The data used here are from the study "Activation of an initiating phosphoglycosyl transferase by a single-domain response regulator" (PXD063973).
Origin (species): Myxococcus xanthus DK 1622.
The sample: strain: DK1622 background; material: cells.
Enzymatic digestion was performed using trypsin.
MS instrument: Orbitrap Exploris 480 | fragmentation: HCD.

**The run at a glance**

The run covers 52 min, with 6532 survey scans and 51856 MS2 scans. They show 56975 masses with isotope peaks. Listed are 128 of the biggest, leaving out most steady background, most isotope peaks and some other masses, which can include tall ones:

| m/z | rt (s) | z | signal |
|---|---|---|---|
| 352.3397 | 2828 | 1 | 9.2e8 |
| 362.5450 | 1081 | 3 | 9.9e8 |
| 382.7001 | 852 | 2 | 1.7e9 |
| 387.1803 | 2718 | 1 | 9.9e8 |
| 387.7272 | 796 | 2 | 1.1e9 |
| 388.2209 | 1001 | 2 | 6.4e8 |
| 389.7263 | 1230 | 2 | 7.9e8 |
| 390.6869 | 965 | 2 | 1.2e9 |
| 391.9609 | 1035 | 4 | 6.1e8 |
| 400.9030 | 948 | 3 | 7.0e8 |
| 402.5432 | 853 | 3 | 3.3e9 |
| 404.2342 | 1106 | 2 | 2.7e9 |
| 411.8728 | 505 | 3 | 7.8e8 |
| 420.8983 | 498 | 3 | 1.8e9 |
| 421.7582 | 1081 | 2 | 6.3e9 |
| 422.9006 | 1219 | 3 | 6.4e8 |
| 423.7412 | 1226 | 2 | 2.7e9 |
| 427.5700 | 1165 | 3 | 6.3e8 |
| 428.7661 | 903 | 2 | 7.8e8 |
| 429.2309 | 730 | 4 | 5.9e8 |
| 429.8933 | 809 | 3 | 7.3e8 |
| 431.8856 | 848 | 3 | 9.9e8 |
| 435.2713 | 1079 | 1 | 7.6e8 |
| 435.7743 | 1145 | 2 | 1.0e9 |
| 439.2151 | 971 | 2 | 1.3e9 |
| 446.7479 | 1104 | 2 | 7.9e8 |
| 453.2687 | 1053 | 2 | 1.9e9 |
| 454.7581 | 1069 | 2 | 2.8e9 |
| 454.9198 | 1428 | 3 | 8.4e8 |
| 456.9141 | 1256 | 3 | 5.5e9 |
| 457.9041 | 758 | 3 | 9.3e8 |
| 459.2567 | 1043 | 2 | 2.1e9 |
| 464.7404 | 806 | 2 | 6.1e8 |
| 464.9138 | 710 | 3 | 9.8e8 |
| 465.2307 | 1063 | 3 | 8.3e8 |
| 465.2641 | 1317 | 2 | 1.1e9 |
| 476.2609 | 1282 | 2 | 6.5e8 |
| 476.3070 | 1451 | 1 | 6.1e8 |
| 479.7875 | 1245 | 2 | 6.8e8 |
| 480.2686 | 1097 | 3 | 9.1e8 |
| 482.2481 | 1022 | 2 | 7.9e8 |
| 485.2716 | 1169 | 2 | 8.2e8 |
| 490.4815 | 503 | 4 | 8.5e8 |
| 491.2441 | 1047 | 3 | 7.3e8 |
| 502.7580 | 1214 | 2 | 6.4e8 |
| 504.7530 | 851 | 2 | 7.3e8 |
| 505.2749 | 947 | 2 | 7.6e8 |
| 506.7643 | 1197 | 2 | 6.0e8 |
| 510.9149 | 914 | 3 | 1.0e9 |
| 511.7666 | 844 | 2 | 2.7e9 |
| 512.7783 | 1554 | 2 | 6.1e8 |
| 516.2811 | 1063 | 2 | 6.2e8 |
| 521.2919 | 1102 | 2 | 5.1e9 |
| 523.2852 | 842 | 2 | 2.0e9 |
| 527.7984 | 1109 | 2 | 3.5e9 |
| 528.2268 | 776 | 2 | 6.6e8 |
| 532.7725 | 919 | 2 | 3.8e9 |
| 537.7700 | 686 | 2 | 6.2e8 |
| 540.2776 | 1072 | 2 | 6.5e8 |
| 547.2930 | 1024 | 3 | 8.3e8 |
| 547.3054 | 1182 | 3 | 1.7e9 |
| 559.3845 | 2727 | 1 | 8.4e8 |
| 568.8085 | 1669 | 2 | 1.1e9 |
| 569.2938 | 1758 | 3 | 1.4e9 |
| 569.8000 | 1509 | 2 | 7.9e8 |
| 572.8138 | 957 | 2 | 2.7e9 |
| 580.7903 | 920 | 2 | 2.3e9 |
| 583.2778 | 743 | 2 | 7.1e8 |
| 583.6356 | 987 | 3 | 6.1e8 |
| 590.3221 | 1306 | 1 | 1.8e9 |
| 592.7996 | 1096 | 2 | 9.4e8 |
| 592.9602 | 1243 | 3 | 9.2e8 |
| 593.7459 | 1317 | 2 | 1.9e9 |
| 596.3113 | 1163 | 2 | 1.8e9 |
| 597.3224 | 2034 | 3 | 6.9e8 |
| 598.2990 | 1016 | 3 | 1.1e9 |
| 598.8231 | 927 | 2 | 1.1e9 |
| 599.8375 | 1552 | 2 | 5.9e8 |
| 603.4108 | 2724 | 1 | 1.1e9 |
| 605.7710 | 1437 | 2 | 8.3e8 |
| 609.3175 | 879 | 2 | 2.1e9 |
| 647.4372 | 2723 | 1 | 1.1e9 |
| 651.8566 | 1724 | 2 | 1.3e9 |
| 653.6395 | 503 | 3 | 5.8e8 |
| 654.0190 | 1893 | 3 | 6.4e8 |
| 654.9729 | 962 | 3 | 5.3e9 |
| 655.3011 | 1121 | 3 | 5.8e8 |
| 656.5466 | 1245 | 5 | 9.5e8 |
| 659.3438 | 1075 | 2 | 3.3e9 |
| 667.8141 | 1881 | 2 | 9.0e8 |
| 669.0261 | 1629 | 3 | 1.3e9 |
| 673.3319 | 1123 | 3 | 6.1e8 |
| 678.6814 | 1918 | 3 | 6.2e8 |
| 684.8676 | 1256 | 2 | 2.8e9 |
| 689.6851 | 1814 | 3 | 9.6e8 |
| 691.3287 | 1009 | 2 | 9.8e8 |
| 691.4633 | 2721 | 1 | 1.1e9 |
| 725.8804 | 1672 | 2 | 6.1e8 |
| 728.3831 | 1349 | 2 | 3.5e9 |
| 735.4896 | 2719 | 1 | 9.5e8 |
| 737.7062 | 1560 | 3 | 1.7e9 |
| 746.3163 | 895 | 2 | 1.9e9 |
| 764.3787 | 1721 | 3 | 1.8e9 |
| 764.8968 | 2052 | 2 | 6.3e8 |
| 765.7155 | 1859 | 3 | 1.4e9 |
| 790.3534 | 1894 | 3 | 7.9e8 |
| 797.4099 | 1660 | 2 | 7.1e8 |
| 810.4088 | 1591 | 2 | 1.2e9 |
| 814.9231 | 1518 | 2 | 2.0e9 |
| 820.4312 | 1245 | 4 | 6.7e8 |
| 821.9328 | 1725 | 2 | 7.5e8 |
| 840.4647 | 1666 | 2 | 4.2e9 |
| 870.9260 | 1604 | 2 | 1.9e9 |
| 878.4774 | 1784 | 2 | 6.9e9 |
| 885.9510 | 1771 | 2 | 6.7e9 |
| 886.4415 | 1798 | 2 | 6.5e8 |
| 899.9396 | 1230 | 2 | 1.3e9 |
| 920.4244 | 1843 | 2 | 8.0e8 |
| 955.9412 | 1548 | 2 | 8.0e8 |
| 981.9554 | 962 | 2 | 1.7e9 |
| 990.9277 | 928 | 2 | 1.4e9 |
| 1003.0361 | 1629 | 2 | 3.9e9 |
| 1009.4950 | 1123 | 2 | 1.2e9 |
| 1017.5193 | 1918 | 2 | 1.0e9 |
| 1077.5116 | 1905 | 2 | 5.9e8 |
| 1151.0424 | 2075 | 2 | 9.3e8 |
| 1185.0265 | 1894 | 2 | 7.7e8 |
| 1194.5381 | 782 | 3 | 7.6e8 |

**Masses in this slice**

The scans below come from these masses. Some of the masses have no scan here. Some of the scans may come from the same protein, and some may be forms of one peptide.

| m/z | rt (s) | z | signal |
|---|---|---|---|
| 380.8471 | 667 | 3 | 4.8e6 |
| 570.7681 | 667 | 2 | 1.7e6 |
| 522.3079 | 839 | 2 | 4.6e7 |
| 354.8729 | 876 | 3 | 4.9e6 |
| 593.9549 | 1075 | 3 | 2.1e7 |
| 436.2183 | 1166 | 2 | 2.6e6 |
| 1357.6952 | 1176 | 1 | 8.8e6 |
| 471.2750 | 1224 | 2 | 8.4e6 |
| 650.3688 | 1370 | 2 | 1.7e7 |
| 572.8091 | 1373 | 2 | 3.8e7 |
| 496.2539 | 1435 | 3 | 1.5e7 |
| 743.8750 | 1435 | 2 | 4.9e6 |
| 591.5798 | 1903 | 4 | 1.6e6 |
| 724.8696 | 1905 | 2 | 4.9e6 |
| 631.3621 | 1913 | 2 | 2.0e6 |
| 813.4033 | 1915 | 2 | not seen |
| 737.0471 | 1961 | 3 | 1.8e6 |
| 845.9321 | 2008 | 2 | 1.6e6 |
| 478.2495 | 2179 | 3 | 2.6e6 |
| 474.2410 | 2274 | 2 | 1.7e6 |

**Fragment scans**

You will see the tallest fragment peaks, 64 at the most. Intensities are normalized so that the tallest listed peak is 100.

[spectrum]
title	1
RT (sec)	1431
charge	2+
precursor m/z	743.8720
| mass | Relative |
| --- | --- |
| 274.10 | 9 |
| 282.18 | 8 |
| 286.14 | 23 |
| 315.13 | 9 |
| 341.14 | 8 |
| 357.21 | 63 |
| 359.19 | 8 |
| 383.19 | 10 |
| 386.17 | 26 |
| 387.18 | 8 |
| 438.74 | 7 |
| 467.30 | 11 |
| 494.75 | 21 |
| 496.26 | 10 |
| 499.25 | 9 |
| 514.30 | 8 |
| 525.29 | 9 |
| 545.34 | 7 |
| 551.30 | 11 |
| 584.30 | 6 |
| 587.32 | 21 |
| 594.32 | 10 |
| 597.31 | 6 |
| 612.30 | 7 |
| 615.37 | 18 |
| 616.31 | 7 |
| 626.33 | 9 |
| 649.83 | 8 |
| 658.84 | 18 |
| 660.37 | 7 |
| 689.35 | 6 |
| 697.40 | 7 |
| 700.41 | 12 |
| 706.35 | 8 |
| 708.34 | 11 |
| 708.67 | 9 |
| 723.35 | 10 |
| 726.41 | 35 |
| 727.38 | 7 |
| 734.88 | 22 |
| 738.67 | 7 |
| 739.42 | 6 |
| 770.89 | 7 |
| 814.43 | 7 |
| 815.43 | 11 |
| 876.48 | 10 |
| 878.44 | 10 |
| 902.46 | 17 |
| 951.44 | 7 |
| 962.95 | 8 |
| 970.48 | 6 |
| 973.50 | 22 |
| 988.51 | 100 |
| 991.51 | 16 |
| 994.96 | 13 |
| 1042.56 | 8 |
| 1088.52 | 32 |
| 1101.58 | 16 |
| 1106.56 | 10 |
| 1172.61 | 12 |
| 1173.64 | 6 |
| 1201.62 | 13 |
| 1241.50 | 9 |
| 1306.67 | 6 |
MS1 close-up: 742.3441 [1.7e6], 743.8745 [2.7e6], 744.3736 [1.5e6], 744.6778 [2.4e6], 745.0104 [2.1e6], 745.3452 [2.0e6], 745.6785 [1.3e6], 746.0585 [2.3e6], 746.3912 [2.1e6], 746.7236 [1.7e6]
Peptide call: GEVLDASDLPESVR
Estimated probability: 99%
Fragment assignments: 587.32 y5+; 700.41 y6+ +L; 815.43 y7+ +D; 902.46 y8+ +S; 973.50 y9+ +A; 1088.52 y10+ +D; 1201.62 y11+ +L; 286.14 b3+ +GEV; 706.35 y13-H2O++; 734.88 precursor-H2O++
Probably mixed in: DKSDDMYASIDLAM[Oxidation]DKIER [z=3] - 660.37 y5+; 878.44 y7+; 1106.56 y9+; 1241.50 b11+; 1306.67 y11+

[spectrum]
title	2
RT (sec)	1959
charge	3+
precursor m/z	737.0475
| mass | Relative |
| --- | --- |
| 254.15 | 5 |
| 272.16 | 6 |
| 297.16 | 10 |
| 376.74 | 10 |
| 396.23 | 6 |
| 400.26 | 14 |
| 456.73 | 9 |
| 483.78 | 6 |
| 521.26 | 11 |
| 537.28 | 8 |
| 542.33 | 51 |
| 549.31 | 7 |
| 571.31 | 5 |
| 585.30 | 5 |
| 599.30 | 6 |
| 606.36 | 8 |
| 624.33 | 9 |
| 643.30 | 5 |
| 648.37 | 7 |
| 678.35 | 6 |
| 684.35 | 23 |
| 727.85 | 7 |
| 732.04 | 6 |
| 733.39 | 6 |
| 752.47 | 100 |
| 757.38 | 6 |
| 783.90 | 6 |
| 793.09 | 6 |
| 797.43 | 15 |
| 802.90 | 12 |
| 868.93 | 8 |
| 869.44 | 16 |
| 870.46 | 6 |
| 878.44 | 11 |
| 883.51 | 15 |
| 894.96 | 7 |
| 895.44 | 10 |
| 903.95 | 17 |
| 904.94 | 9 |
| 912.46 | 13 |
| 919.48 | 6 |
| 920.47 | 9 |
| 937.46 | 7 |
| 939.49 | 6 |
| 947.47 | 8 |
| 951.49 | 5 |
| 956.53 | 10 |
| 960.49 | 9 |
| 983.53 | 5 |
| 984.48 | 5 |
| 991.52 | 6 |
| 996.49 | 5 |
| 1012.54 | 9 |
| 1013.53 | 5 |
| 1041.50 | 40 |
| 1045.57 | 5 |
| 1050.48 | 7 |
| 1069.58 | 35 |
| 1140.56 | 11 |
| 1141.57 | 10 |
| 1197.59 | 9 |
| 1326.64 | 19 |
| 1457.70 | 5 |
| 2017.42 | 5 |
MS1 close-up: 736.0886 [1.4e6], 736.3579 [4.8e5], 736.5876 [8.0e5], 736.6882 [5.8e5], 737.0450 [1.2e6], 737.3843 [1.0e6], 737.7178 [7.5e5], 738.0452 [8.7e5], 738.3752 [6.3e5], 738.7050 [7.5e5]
Peptide call: AHGGTLFLDEVGEMPLPAQVK
Estimated probability: 99%
Fragment assignments: 542.33 y5+; 752.47 y7+ +PL; 376.74 y7++; 883.51 y8+ +M; 1012.54 y9+ +E; 1069.58 y10+ +G; 537.28 b6+; 684.35 b7+ +F; 797.43 b8+ +L; 912.46 b9+ +D; 456.73 b9++; 1041.50 b10+ +E; 521.26 b10++; 1140.56 b11+ +V; 1197.59 b12+ +G; 599.30 b12++; 1326.64 b13+ +E; 1457.70 b14+ +M; 254.15 int. GTL-H2O; 272.16 int. GTL; 297.16 int. PAQ; 606.36 int. PLPAQV

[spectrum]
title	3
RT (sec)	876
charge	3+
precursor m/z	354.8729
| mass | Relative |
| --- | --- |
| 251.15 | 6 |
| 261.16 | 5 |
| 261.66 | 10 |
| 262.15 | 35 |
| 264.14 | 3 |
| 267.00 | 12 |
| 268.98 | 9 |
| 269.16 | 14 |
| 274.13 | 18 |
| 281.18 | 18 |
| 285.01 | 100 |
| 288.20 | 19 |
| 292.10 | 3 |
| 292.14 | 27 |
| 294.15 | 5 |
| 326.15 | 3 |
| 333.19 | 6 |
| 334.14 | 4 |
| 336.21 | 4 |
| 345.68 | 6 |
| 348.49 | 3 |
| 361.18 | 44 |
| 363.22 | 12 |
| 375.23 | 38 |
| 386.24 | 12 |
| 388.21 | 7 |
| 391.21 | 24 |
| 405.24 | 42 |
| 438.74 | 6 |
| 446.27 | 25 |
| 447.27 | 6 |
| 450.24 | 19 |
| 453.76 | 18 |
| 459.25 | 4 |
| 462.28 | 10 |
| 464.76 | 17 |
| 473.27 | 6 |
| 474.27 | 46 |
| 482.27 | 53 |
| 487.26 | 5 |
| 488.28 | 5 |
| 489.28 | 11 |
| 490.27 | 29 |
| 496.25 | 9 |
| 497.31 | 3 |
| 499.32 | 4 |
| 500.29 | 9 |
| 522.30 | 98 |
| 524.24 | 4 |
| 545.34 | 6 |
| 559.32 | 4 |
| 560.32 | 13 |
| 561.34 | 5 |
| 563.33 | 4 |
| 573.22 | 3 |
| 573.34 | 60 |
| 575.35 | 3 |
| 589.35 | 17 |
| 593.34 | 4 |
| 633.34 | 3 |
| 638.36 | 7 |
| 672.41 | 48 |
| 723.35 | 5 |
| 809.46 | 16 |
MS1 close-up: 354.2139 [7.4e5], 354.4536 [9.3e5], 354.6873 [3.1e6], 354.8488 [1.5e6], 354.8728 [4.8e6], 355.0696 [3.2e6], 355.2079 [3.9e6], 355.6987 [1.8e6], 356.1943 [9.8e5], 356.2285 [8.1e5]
Peptide call: VGPHVVIEGR
Estimated probability: 99%
Fragment assignments: 361.18 y3+ +EGR; 474.27 y4+ +I; 573.34 y5+ +V; 672.41 y6+ +V; 809.46 y7+ +H; 405.24 y7++; 453.76 y8++ +P; 482.27 y9++ +G; 391.21 b4+; 490.27 b5+ +V; 589.35 b6+ +V; 473.27 y9-H2O++; 363.22 a4+; 462.28 a5+; 292.14 int. GPH; 336.21 int. HVV

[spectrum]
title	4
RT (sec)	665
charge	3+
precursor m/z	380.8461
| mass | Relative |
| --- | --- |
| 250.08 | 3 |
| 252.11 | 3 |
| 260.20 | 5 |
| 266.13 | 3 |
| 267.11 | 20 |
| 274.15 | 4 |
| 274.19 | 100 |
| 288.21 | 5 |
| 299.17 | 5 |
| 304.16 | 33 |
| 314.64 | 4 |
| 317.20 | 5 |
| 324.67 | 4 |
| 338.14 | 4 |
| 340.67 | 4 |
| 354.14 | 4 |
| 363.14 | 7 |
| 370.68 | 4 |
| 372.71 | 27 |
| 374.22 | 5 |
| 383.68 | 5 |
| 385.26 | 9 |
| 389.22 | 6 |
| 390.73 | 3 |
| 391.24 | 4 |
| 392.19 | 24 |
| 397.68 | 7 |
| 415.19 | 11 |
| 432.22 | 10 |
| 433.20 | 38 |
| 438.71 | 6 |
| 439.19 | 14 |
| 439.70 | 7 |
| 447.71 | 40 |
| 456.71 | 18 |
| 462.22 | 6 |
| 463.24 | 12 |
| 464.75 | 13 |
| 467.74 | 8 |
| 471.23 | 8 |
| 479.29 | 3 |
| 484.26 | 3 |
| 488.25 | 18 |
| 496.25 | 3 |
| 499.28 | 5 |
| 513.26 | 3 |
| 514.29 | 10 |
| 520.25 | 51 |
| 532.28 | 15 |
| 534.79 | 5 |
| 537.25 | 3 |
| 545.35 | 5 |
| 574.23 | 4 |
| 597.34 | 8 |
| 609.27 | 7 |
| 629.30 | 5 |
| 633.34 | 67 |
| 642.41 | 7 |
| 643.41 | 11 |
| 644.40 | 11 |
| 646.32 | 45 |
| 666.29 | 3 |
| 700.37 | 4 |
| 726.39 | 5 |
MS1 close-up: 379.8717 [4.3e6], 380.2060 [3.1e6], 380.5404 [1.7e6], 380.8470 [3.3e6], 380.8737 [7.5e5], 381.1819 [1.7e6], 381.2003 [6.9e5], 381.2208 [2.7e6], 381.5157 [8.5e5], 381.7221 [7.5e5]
Peptide call: DLEHNVEER
Estimated probability: 99%
Fragment assignments: 304.16 y2+ +ER; 433.20 y3+ +E; 532.28 y4+ +V; 646.32 y5+ +N; 392.19 y6++ +H; 456.71 y7++ +E; 513.26 y8++ +L; 415.19 y3-H2O+; 629.30 y5-NH3+; 383.68 y6-NH3++; 447.71 y7-H2O++

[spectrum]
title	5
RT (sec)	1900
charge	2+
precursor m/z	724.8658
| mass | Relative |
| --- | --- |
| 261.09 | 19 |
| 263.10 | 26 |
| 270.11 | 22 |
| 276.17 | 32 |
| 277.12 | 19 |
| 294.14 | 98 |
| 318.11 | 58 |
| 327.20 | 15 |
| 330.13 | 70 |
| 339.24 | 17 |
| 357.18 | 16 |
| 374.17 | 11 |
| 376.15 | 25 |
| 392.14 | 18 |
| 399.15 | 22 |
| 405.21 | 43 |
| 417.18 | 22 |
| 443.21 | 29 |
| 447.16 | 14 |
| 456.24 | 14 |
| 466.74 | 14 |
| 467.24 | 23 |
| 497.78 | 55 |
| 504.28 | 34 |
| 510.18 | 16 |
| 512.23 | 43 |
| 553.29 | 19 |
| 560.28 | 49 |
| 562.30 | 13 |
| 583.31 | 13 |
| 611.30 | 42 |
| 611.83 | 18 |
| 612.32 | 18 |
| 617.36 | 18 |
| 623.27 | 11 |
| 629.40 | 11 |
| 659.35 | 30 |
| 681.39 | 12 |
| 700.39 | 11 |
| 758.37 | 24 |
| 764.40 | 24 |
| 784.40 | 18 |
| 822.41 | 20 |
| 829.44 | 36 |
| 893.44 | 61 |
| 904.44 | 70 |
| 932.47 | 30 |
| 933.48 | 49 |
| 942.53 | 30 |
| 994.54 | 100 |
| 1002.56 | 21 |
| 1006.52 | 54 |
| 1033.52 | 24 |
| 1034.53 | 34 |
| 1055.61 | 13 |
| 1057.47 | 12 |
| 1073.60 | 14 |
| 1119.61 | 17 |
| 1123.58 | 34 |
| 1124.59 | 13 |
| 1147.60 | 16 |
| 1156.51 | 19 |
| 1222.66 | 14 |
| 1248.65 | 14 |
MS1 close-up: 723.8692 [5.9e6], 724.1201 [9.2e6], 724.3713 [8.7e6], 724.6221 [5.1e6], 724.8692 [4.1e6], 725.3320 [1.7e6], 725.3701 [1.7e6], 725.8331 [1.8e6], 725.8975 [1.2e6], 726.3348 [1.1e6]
Peptide call: AEELLEM[Oxidation]LVETR
Estimated probability: 99%
Fragment assignments: 276.17 y2+ +TR; 405.21 y3+ +E; 504.28 y4+ +V; 617.36 y5+ +L; 764.40 y6+ +M[Oxidation]; 893.44 y7+ +E; 1006.52 y8+ +L; 1119.61 y9+ +L; 1248.65 y10+ +E; 330.13 b3+ +AEE; 443.21 b4+ +L; 829.44 y7-CH4SO+; 942.53 y8-CH4SO+; 1055.61 y9-CH4SO+

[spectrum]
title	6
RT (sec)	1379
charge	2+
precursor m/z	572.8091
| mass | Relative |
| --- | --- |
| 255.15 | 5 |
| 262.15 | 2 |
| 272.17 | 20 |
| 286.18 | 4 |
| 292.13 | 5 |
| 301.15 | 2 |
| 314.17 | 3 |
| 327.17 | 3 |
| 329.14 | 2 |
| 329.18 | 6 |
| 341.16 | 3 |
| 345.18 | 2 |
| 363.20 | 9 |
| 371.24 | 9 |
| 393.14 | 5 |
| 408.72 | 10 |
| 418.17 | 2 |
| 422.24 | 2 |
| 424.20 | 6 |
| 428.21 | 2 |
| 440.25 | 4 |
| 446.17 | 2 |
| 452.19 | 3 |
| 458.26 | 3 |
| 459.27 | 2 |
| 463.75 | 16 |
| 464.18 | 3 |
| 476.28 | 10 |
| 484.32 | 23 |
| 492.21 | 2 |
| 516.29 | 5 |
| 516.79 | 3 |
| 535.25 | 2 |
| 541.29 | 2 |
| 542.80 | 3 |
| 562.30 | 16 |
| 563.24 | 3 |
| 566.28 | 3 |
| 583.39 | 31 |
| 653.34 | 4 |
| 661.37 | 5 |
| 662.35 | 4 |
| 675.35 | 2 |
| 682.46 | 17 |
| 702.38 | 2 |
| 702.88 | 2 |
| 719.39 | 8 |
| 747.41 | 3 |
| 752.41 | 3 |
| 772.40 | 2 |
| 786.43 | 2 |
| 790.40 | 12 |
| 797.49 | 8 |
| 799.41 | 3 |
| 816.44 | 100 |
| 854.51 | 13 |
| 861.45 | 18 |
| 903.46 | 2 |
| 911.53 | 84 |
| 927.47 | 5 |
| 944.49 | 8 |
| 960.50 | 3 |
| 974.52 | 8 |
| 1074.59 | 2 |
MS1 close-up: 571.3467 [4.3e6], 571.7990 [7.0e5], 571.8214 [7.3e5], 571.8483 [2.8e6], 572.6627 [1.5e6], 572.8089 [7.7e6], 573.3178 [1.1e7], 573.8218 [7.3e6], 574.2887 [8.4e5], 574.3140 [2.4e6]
Peptide call: [Acetyl]-KSAFKGEHAK
Estimated probability: 50%
Close rivals: K[Acetyl]SAFKGEHAK (prob. 40%)
Fragment assignments under the best match: 816.44 y7+; 408.72 y7++; 974.52 y9+ +SA; 329.18 b3+ +[Acetyl]-KSA; 661.37 b6+ +FKG; 790.40 b7+ +E; 927.47 b8+ +H; 799.41 y7-NH3+; 772.40 b7-H2O+

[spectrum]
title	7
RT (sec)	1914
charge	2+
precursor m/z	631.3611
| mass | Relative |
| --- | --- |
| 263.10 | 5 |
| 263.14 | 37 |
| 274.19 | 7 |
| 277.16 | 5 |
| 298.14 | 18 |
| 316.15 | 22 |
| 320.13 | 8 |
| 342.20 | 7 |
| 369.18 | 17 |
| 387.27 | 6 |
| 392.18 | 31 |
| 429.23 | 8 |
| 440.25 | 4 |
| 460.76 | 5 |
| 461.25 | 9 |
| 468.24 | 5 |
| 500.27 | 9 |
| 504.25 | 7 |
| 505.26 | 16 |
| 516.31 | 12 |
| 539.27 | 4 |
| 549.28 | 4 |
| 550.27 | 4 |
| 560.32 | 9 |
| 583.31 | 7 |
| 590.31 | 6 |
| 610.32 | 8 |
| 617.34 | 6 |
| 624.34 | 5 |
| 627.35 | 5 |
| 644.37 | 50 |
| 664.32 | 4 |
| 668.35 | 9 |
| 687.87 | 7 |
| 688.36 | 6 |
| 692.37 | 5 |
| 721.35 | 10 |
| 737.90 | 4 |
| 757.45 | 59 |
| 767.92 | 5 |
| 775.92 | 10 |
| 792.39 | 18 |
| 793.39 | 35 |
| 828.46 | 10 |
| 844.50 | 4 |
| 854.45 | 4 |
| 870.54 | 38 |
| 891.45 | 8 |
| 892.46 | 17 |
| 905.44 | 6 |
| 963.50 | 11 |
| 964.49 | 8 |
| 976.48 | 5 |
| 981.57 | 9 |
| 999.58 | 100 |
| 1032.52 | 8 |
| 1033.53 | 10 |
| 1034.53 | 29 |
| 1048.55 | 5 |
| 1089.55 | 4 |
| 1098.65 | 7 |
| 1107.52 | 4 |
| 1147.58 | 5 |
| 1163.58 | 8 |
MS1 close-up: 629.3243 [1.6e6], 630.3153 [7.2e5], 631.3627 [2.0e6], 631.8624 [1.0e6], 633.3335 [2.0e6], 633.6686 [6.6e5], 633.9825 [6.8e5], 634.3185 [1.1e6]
Peptide call: YVELIQEIVR
Estimated probability: 99%
Fragment assignments: 274.19 y2+ +VR; 387.27 y3+ +I; 516.31 y4+ +E; 644.37 y5+ +Q; 757.45 y6+ +I; 870.54 y7+ +L; 999.58 y8+ +E; 1098.65 y9+ +V; 263.14 b2+ +YV; 392.18 b3+ +E; 505.26 b4+ +L; 627.35 y5-NH3+; 981.57 y8-H2O+; 342.20 int. VEL

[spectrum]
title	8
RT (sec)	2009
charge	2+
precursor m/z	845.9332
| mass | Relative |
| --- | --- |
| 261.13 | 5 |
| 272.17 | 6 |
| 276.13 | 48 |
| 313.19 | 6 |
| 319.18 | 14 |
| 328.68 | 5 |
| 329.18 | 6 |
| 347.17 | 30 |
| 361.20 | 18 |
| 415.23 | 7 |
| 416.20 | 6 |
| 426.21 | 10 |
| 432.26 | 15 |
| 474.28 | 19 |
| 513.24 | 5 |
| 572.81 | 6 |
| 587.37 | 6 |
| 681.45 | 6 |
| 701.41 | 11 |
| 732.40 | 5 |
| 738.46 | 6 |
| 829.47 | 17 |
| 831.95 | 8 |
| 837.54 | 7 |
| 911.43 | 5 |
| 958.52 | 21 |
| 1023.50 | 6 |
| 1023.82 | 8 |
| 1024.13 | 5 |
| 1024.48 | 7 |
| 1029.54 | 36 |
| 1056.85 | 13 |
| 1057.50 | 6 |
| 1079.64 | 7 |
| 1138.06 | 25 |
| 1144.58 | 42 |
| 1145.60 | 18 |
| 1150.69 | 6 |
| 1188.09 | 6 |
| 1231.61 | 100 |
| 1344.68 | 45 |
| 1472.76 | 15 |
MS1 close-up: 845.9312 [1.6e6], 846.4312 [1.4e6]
Peptide call: AFGALSDAEQNLLWR
Estimated probability: 99%
Fragment assignments: 361.20 y2+ +WR; 474.28 y3+ +L; 587.37 y4+ +L; 701.41 y5+ +N; 829.47 y6+ +Q; 958.52 y7+ +E; 1029.54 y8+ +A; 1144.58 y9+ +D; 1231.61 y10+ +S; 1344.68 y11+ +L; 1472.76 y13+ +GA; 276.13 b3+ +AFG; 347.17 b4+ +A; 319.18 a4+; 329.18 int. GALS

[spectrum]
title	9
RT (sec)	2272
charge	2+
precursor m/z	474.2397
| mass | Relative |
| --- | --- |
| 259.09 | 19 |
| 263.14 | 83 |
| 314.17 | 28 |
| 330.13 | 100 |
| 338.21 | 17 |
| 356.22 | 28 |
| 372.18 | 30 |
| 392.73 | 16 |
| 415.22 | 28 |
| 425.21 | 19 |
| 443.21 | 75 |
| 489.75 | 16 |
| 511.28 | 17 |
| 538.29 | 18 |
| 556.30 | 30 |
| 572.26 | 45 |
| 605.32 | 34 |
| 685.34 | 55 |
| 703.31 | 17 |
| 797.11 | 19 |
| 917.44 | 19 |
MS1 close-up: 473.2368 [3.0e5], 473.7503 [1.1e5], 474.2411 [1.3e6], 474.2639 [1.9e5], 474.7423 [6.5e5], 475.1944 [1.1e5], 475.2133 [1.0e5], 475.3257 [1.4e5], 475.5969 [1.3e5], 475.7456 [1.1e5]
Compared with scan 5, this peptide measures about 501.25 Da lighter. Shared peaks include that scan's b3+ and b4+. Shifted by that mass: scan 5's y6+ to 263.14 (y2+ here).
Peptide call: AEELLEML
Estimated probability: 95%
Fragment assignments: 263.14 y2+ +ML; 330.13 b3+ +AEE; 443.21 b4+ +L; 556.30 b5+ +L; 685.34 b6+ +E; 425.21 b4-H2O+; 538.29 b5-H2O+; 415.22 a4+; 259.09 int. EE; 338.21 int. ELL-H2O; 356.22 int. ELL; 372.18 int. EEL

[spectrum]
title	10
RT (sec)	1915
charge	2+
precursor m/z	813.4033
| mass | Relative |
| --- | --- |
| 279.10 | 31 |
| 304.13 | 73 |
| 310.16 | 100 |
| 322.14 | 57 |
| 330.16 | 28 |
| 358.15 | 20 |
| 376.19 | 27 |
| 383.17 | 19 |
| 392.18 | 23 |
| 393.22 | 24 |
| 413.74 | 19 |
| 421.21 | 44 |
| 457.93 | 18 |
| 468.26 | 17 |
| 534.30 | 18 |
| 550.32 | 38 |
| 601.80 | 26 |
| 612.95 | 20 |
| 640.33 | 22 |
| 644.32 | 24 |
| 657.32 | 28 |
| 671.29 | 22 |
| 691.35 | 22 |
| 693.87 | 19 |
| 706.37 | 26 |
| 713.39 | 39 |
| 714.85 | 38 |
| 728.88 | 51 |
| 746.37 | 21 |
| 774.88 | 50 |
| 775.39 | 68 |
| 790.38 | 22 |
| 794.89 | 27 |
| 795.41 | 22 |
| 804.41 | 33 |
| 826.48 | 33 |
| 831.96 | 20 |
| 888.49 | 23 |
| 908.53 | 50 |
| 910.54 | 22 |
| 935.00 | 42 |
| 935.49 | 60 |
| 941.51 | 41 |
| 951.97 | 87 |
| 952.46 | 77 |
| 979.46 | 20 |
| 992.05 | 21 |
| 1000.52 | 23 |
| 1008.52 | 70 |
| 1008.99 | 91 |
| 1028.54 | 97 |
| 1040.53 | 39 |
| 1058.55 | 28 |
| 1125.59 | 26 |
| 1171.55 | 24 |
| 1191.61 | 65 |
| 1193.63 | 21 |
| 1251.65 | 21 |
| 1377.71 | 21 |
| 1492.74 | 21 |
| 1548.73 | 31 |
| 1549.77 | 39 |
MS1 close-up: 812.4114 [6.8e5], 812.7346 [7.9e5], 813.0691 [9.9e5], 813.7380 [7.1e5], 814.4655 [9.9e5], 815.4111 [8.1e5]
Peptide call: unidentified

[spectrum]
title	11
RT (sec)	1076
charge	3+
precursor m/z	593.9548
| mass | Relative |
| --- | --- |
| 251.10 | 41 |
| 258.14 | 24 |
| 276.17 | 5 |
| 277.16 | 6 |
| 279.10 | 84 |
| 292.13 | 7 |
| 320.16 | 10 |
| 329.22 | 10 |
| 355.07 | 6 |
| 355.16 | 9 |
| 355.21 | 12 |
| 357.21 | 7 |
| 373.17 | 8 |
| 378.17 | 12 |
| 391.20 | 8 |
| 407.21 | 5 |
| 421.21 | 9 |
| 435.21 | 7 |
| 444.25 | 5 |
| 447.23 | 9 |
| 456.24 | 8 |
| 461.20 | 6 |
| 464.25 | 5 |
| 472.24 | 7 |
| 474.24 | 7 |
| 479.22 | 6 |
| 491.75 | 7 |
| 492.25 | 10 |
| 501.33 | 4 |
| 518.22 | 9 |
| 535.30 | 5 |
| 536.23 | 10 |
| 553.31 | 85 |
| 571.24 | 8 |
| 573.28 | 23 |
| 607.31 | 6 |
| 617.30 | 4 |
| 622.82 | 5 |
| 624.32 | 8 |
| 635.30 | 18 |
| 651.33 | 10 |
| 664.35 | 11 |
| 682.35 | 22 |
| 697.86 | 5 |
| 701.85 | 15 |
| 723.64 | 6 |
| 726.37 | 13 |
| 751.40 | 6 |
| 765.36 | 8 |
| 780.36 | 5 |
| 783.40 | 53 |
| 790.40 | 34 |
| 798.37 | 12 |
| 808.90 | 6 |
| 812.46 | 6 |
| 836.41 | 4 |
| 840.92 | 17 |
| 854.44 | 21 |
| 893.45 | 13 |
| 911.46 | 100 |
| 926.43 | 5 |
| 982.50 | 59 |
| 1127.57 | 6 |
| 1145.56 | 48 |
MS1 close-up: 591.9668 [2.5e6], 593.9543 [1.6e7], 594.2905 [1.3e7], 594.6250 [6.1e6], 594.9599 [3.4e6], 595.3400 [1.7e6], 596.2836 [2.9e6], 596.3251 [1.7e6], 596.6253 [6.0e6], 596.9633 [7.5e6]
Peptide call: none found

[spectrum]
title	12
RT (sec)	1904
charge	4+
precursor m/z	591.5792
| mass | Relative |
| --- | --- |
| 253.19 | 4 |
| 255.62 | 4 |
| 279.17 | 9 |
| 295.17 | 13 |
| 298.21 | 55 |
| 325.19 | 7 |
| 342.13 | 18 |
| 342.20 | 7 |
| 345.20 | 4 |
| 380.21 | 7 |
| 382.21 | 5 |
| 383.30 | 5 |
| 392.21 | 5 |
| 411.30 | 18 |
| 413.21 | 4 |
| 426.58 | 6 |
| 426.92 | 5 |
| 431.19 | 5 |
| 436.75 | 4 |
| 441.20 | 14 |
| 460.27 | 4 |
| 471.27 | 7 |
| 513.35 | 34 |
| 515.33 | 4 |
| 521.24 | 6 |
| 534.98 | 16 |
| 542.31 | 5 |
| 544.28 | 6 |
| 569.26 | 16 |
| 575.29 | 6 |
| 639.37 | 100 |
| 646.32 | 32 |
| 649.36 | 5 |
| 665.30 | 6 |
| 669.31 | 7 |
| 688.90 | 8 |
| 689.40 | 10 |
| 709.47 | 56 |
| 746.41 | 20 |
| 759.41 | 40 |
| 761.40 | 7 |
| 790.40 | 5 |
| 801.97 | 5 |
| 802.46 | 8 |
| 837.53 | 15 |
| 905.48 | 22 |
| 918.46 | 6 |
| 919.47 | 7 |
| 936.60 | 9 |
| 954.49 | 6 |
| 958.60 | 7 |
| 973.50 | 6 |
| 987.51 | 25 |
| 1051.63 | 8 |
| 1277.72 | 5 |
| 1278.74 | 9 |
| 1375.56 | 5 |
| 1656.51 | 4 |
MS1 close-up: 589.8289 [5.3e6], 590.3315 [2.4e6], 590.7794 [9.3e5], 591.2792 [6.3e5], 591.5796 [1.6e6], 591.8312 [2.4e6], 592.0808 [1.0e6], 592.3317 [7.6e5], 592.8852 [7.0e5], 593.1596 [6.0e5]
Peptide call: SKDPFALLDVPEDVQPVPLRK
Estimated probability: 99%
Fragment assignments: 513.35 y4+; 709.47 y6+ +PV; 837.53 y7+ +Q; 936.60 y8+ +V; 1051.63 y9+ +D; 1277.72 y11+ +PE; 639.37 y11++; 426.58 y11+++; 688.90 y12++ +V; 746.41 y13++ +D; 575.29 b5+; 646.32 b6+ +A; 759.41 b7+ +L; 380.21 b7++; 436.75 b8++ +L; 987.51 b9+ +D; 298.21 int. ALL; 325.19 int. VQP; 342.13 int. PED; 342.20 int. LLD; 431.19 int. DPFA; 441.20 int. DVPE; 569.26 int. PEDVQ; 689.40 y12++ M+1

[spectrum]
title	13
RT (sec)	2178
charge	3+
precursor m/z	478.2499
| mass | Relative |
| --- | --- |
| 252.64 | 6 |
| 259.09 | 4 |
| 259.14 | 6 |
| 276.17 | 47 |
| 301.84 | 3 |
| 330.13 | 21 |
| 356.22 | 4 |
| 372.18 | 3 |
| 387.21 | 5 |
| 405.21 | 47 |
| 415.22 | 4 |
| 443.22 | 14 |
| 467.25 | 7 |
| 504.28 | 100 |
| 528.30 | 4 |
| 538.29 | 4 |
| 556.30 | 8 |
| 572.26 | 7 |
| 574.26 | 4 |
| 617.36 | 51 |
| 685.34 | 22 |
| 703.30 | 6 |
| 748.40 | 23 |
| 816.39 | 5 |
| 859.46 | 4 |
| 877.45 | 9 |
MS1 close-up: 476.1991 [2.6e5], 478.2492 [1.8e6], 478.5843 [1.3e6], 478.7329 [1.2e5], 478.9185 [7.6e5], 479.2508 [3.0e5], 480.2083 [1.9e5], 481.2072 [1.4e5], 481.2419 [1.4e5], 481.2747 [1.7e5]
Against scan 5, the neutral mass is about 15.99 Da lighter. Shared peaks include scan 5's b3+, b4+, y2+, y3+, y4+ and y5+. Moved by the same mass: that scan's y6+ to 748.40, y7+ to 877.45.
Peptide call: AEELLEMLVETR
Estimated probability: 99%
Fragment assignments: 276.17 y2+ +TR; 405.21 y3+ +E; 504.28 y4+ +V; 252.64 y4++; 617.36 y5+ +L; 748.40 y6+ +M; 877.45 y7+ +E; 330.13 b3+ +AEE; 443.22 b4+ +L; 556.30 b5+ +L; 685.34 b6+ +E; 816.39 b7+ +M; 259.14 y2-NH3+; 387.21 y3-H2O+; 538.29 b5-H2O+; 415.22 a4+; 528.30 a5+; 259.09 int. EE; 356.22 int. ELL

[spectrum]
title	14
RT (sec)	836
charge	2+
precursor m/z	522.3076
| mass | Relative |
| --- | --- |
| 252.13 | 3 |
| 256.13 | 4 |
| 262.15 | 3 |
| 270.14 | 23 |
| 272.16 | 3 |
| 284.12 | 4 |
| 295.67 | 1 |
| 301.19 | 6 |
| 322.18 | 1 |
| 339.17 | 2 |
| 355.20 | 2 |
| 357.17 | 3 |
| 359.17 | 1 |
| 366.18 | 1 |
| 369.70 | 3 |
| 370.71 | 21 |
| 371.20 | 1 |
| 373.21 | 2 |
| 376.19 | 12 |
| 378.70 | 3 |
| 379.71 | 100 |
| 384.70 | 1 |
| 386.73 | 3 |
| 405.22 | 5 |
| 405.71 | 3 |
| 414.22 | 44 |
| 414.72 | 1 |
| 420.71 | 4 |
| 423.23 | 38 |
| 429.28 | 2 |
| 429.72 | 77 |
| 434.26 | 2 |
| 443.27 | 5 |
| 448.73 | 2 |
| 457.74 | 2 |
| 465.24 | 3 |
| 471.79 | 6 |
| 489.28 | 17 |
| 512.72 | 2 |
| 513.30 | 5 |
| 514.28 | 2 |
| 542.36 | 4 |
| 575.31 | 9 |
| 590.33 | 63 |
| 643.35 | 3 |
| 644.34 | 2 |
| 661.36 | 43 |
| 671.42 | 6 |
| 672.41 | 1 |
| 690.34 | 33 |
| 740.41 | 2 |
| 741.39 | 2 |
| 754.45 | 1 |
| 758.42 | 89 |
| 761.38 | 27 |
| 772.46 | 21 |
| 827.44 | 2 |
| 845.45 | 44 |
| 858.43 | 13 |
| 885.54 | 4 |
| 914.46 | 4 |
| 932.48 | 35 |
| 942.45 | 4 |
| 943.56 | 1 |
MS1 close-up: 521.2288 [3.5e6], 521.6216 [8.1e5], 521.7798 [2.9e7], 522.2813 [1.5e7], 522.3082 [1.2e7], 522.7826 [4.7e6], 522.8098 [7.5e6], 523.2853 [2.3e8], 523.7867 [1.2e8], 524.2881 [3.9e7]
Peptide call: TGLTELKGPK
Estimated probability: 90%
Fragment assignments: 301.19 y3+ +GPK; 429.28 y4+ +K; 542.36 y5+ +L; 772.46 y7+ +TE; 386.73 y7++; 885.54 y8+ +L; 443.27 y8++; 471.79 y9++ +G; 272.16 b3+ +TGL; 373.21 b4+ +T; 754.45 y7-H2O+; 434.26 y8-H2O++; 355.20 b4-H2O+; 513.30 precursor-H2O++
Probably mixed in: LSSPATLNSR [z=2] - 262.15 y2+; 376.19 y3+; 489.28 y4+; 590.33 y5+; 661.36 y6+; 758.42 y7+; 845.45 y8+; 932.48 y9+

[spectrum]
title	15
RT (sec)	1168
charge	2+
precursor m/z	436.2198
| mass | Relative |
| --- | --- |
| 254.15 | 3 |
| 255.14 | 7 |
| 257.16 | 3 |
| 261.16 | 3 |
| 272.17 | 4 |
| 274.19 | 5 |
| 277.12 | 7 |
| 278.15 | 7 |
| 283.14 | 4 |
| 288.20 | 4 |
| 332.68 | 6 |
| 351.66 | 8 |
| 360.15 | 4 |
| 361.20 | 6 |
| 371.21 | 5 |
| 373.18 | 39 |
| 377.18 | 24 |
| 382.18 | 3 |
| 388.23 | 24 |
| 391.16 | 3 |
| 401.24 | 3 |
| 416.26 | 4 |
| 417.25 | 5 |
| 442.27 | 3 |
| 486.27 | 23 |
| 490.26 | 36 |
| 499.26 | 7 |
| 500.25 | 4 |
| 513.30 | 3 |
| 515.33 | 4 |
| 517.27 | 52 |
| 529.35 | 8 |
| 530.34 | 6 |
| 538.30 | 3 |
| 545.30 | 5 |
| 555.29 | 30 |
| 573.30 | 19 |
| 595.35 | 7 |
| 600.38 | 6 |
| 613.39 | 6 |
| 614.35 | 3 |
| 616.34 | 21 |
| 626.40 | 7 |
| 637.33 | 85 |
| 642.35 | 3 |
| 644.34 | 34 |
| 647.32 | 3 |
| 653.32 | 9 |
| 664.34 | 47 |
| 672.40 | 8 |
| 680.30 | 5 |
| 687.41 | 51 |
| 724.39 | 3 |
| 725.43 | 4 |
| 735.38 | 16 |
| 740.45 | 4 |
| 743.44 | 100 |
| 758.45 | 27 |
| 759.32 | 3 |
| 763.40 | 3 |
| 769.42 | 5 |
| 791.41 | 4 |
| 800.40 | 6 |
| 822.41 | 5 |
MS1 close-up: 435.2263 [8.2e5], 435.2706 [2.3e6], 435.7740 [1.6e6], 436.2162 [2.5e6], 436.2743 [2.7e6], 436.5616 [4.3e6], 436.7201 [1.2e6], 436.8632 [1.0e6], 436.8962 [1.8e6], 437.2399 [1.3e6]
Peptide call: AYFLSDR
Estimated probability: 70%
Close rivals: another sequence or form (prob. 30%)
Fragment assignments: 377.18 y3+ +SDR; 490.26 y4+ +L; 637.33 y5+ +F; 800.40 y6+ +Y; 382.18 b3+ +AYF; 360.15 y3-NH3+

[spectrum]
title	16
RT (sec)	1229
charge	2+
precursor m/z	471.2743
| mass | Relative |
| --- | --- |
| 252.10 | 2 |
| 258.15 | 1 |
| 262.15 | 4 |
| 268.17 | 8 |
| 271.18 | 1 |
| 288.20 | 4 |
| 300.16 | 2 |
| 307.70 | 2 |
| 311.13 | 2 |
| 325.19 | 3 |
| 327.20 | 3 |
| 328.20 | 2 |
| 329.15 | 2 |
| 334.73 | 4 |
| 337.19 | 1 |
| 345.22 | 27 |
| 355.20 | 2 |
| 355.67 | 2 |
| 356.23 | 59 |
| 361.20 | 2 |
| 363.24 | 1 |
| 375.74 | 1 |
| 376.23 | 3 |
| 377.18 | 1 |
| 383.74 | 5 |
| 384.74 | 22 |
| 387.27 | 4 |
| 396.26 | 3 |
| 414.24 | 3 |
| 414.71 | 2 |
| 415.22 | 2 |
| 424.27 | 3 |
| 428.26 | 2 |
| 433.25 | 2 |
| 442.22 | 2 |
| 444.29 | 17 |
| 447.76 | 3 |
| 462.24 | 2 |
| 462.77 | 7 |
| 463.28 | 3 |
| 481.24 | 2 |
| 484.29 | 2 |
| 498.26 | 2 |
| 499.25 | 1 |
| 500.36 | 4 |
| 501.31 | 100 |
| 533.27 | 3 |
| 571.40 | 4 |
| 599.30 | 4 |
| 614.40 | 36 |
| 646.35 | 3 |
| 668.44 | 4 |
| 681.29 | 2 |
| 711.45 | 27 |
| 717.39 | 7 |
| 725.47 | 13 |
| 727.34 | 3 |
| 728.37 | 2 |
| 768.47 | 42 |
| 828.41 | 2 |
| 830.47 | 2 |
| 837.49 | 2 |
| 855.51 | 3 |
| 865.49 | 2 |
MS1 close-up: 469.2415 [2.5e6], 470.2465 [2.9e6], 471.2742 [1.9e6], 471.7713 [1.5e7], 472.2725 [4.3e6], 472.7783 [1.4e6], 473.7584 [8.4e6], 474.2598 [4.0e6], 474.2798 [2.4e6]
Peptide call: SEGPALVIR
Estimated probability: 90%
Fragment assignments: 288.20 y2+ +IR; 387.27 y3+ +V; 500.36 y4+ +L; 571.40 y5+ +A; 668.44 y6+ +P; 334.73 y6++; 725.47 y7+ +G; 363.24 y7++; 271.18 y2-NH3+; 837.49 y8-NH3+

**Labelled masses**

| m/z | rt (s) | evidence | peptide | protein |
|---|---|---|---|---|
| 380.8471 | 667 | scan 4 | DLEHNVEER | Phasin family protein (Q1D7U0) |
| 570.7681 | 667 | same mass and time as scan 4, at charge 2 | DLEHNVEER | Phasin family protein (Q1D7U0) |
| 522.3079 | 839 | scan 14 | TGLTELKGPK | Uncharacterized protein (Q1D9M0) |
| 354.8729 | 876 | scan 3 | VGPHVVIEGR | lpxA |
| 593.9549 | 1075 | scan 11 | unassigned | - |
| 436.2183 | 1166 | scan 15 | AYFLSDR (uncertain) | non-specific serine/threonine protein kinase (Q1D7I8), if the peptide is right |
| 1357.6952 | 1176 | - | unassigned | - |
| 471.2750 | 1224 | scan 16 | SEGPALVIR | non-specific serine/threonine protein kinase (Q1D7I8) |
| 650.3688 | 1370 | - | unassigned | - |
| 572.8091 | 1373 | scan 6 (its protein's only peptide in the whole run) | [Acetyl]-KSAFKGEHAK (site uncertain) | Alpha/beta hydrolase (A0AAE6G3I7) (rests on one peptide) |
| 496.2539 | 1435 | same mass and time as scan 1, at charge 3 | GEVLDASDLPESVR | Sigma-54 dependent DNA-binding response regulator (Q1D9D8) |
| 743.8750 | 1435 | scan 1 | GEVLDASDLPESVR | Sigma-54 dependent DNA-binding response regulator (Q1D9D8) |
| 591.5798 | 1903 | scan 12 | SKDPFALLDVPEDVQPVPLRK | DnaJ domain/tetratricopeptide repeat domain protein (Q1DD68) |
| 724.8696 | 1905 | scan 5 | AEELLEM[Oxidation]LVETR | Uncharacterized protein (Q1D9M0) |
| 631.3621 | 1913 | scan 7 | YVELIQEIVR | DnaJ domain/tetratricopeptide repeat domain protein (Q1DD68) |
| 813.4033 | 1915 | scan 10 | unassigned | - |
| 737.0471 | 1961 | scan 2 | AHGGTLFLDEVGEMPLPAQVK | Sigma-54 dependent DNA-binding response regulator (Q1D9D8) |
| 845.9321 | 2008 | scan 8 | AFGALSDAEQNLLWR | DnaJ domain/tetratricopeptide repeat domain protein (Q1DD68) |
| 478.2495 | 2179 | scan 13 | AEELLEMLVETR | Uncharacterized protein (Q1D9M0) |
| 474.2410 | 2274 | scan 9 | AEELLEML | Uncharacterized protein (Q1D9M0) |

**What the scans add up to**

- Scans 1 and 2: 2 peptides of Sigma-54 dependent DNA-binding response regulator (MXAN_2516, Q1D9D8). These scans cover residues 237-257 and 379-392 of its 468 residues.
- Scans 5, 9, 13 and 14: 3 peptides of Uncharacterized protein (MXAN_2433, Q1D9M0). These scans cover residues 52-61 and 75-86 of its 100 residues.
- Scans 7, 8 and 12: 3 peptides of DnaJ domain/tetratricopeptide repeat domain protein (MXAN_1145, Q1DD68). These scans cover residues 299-319, 352-366 and 502-511 of its 513 residues.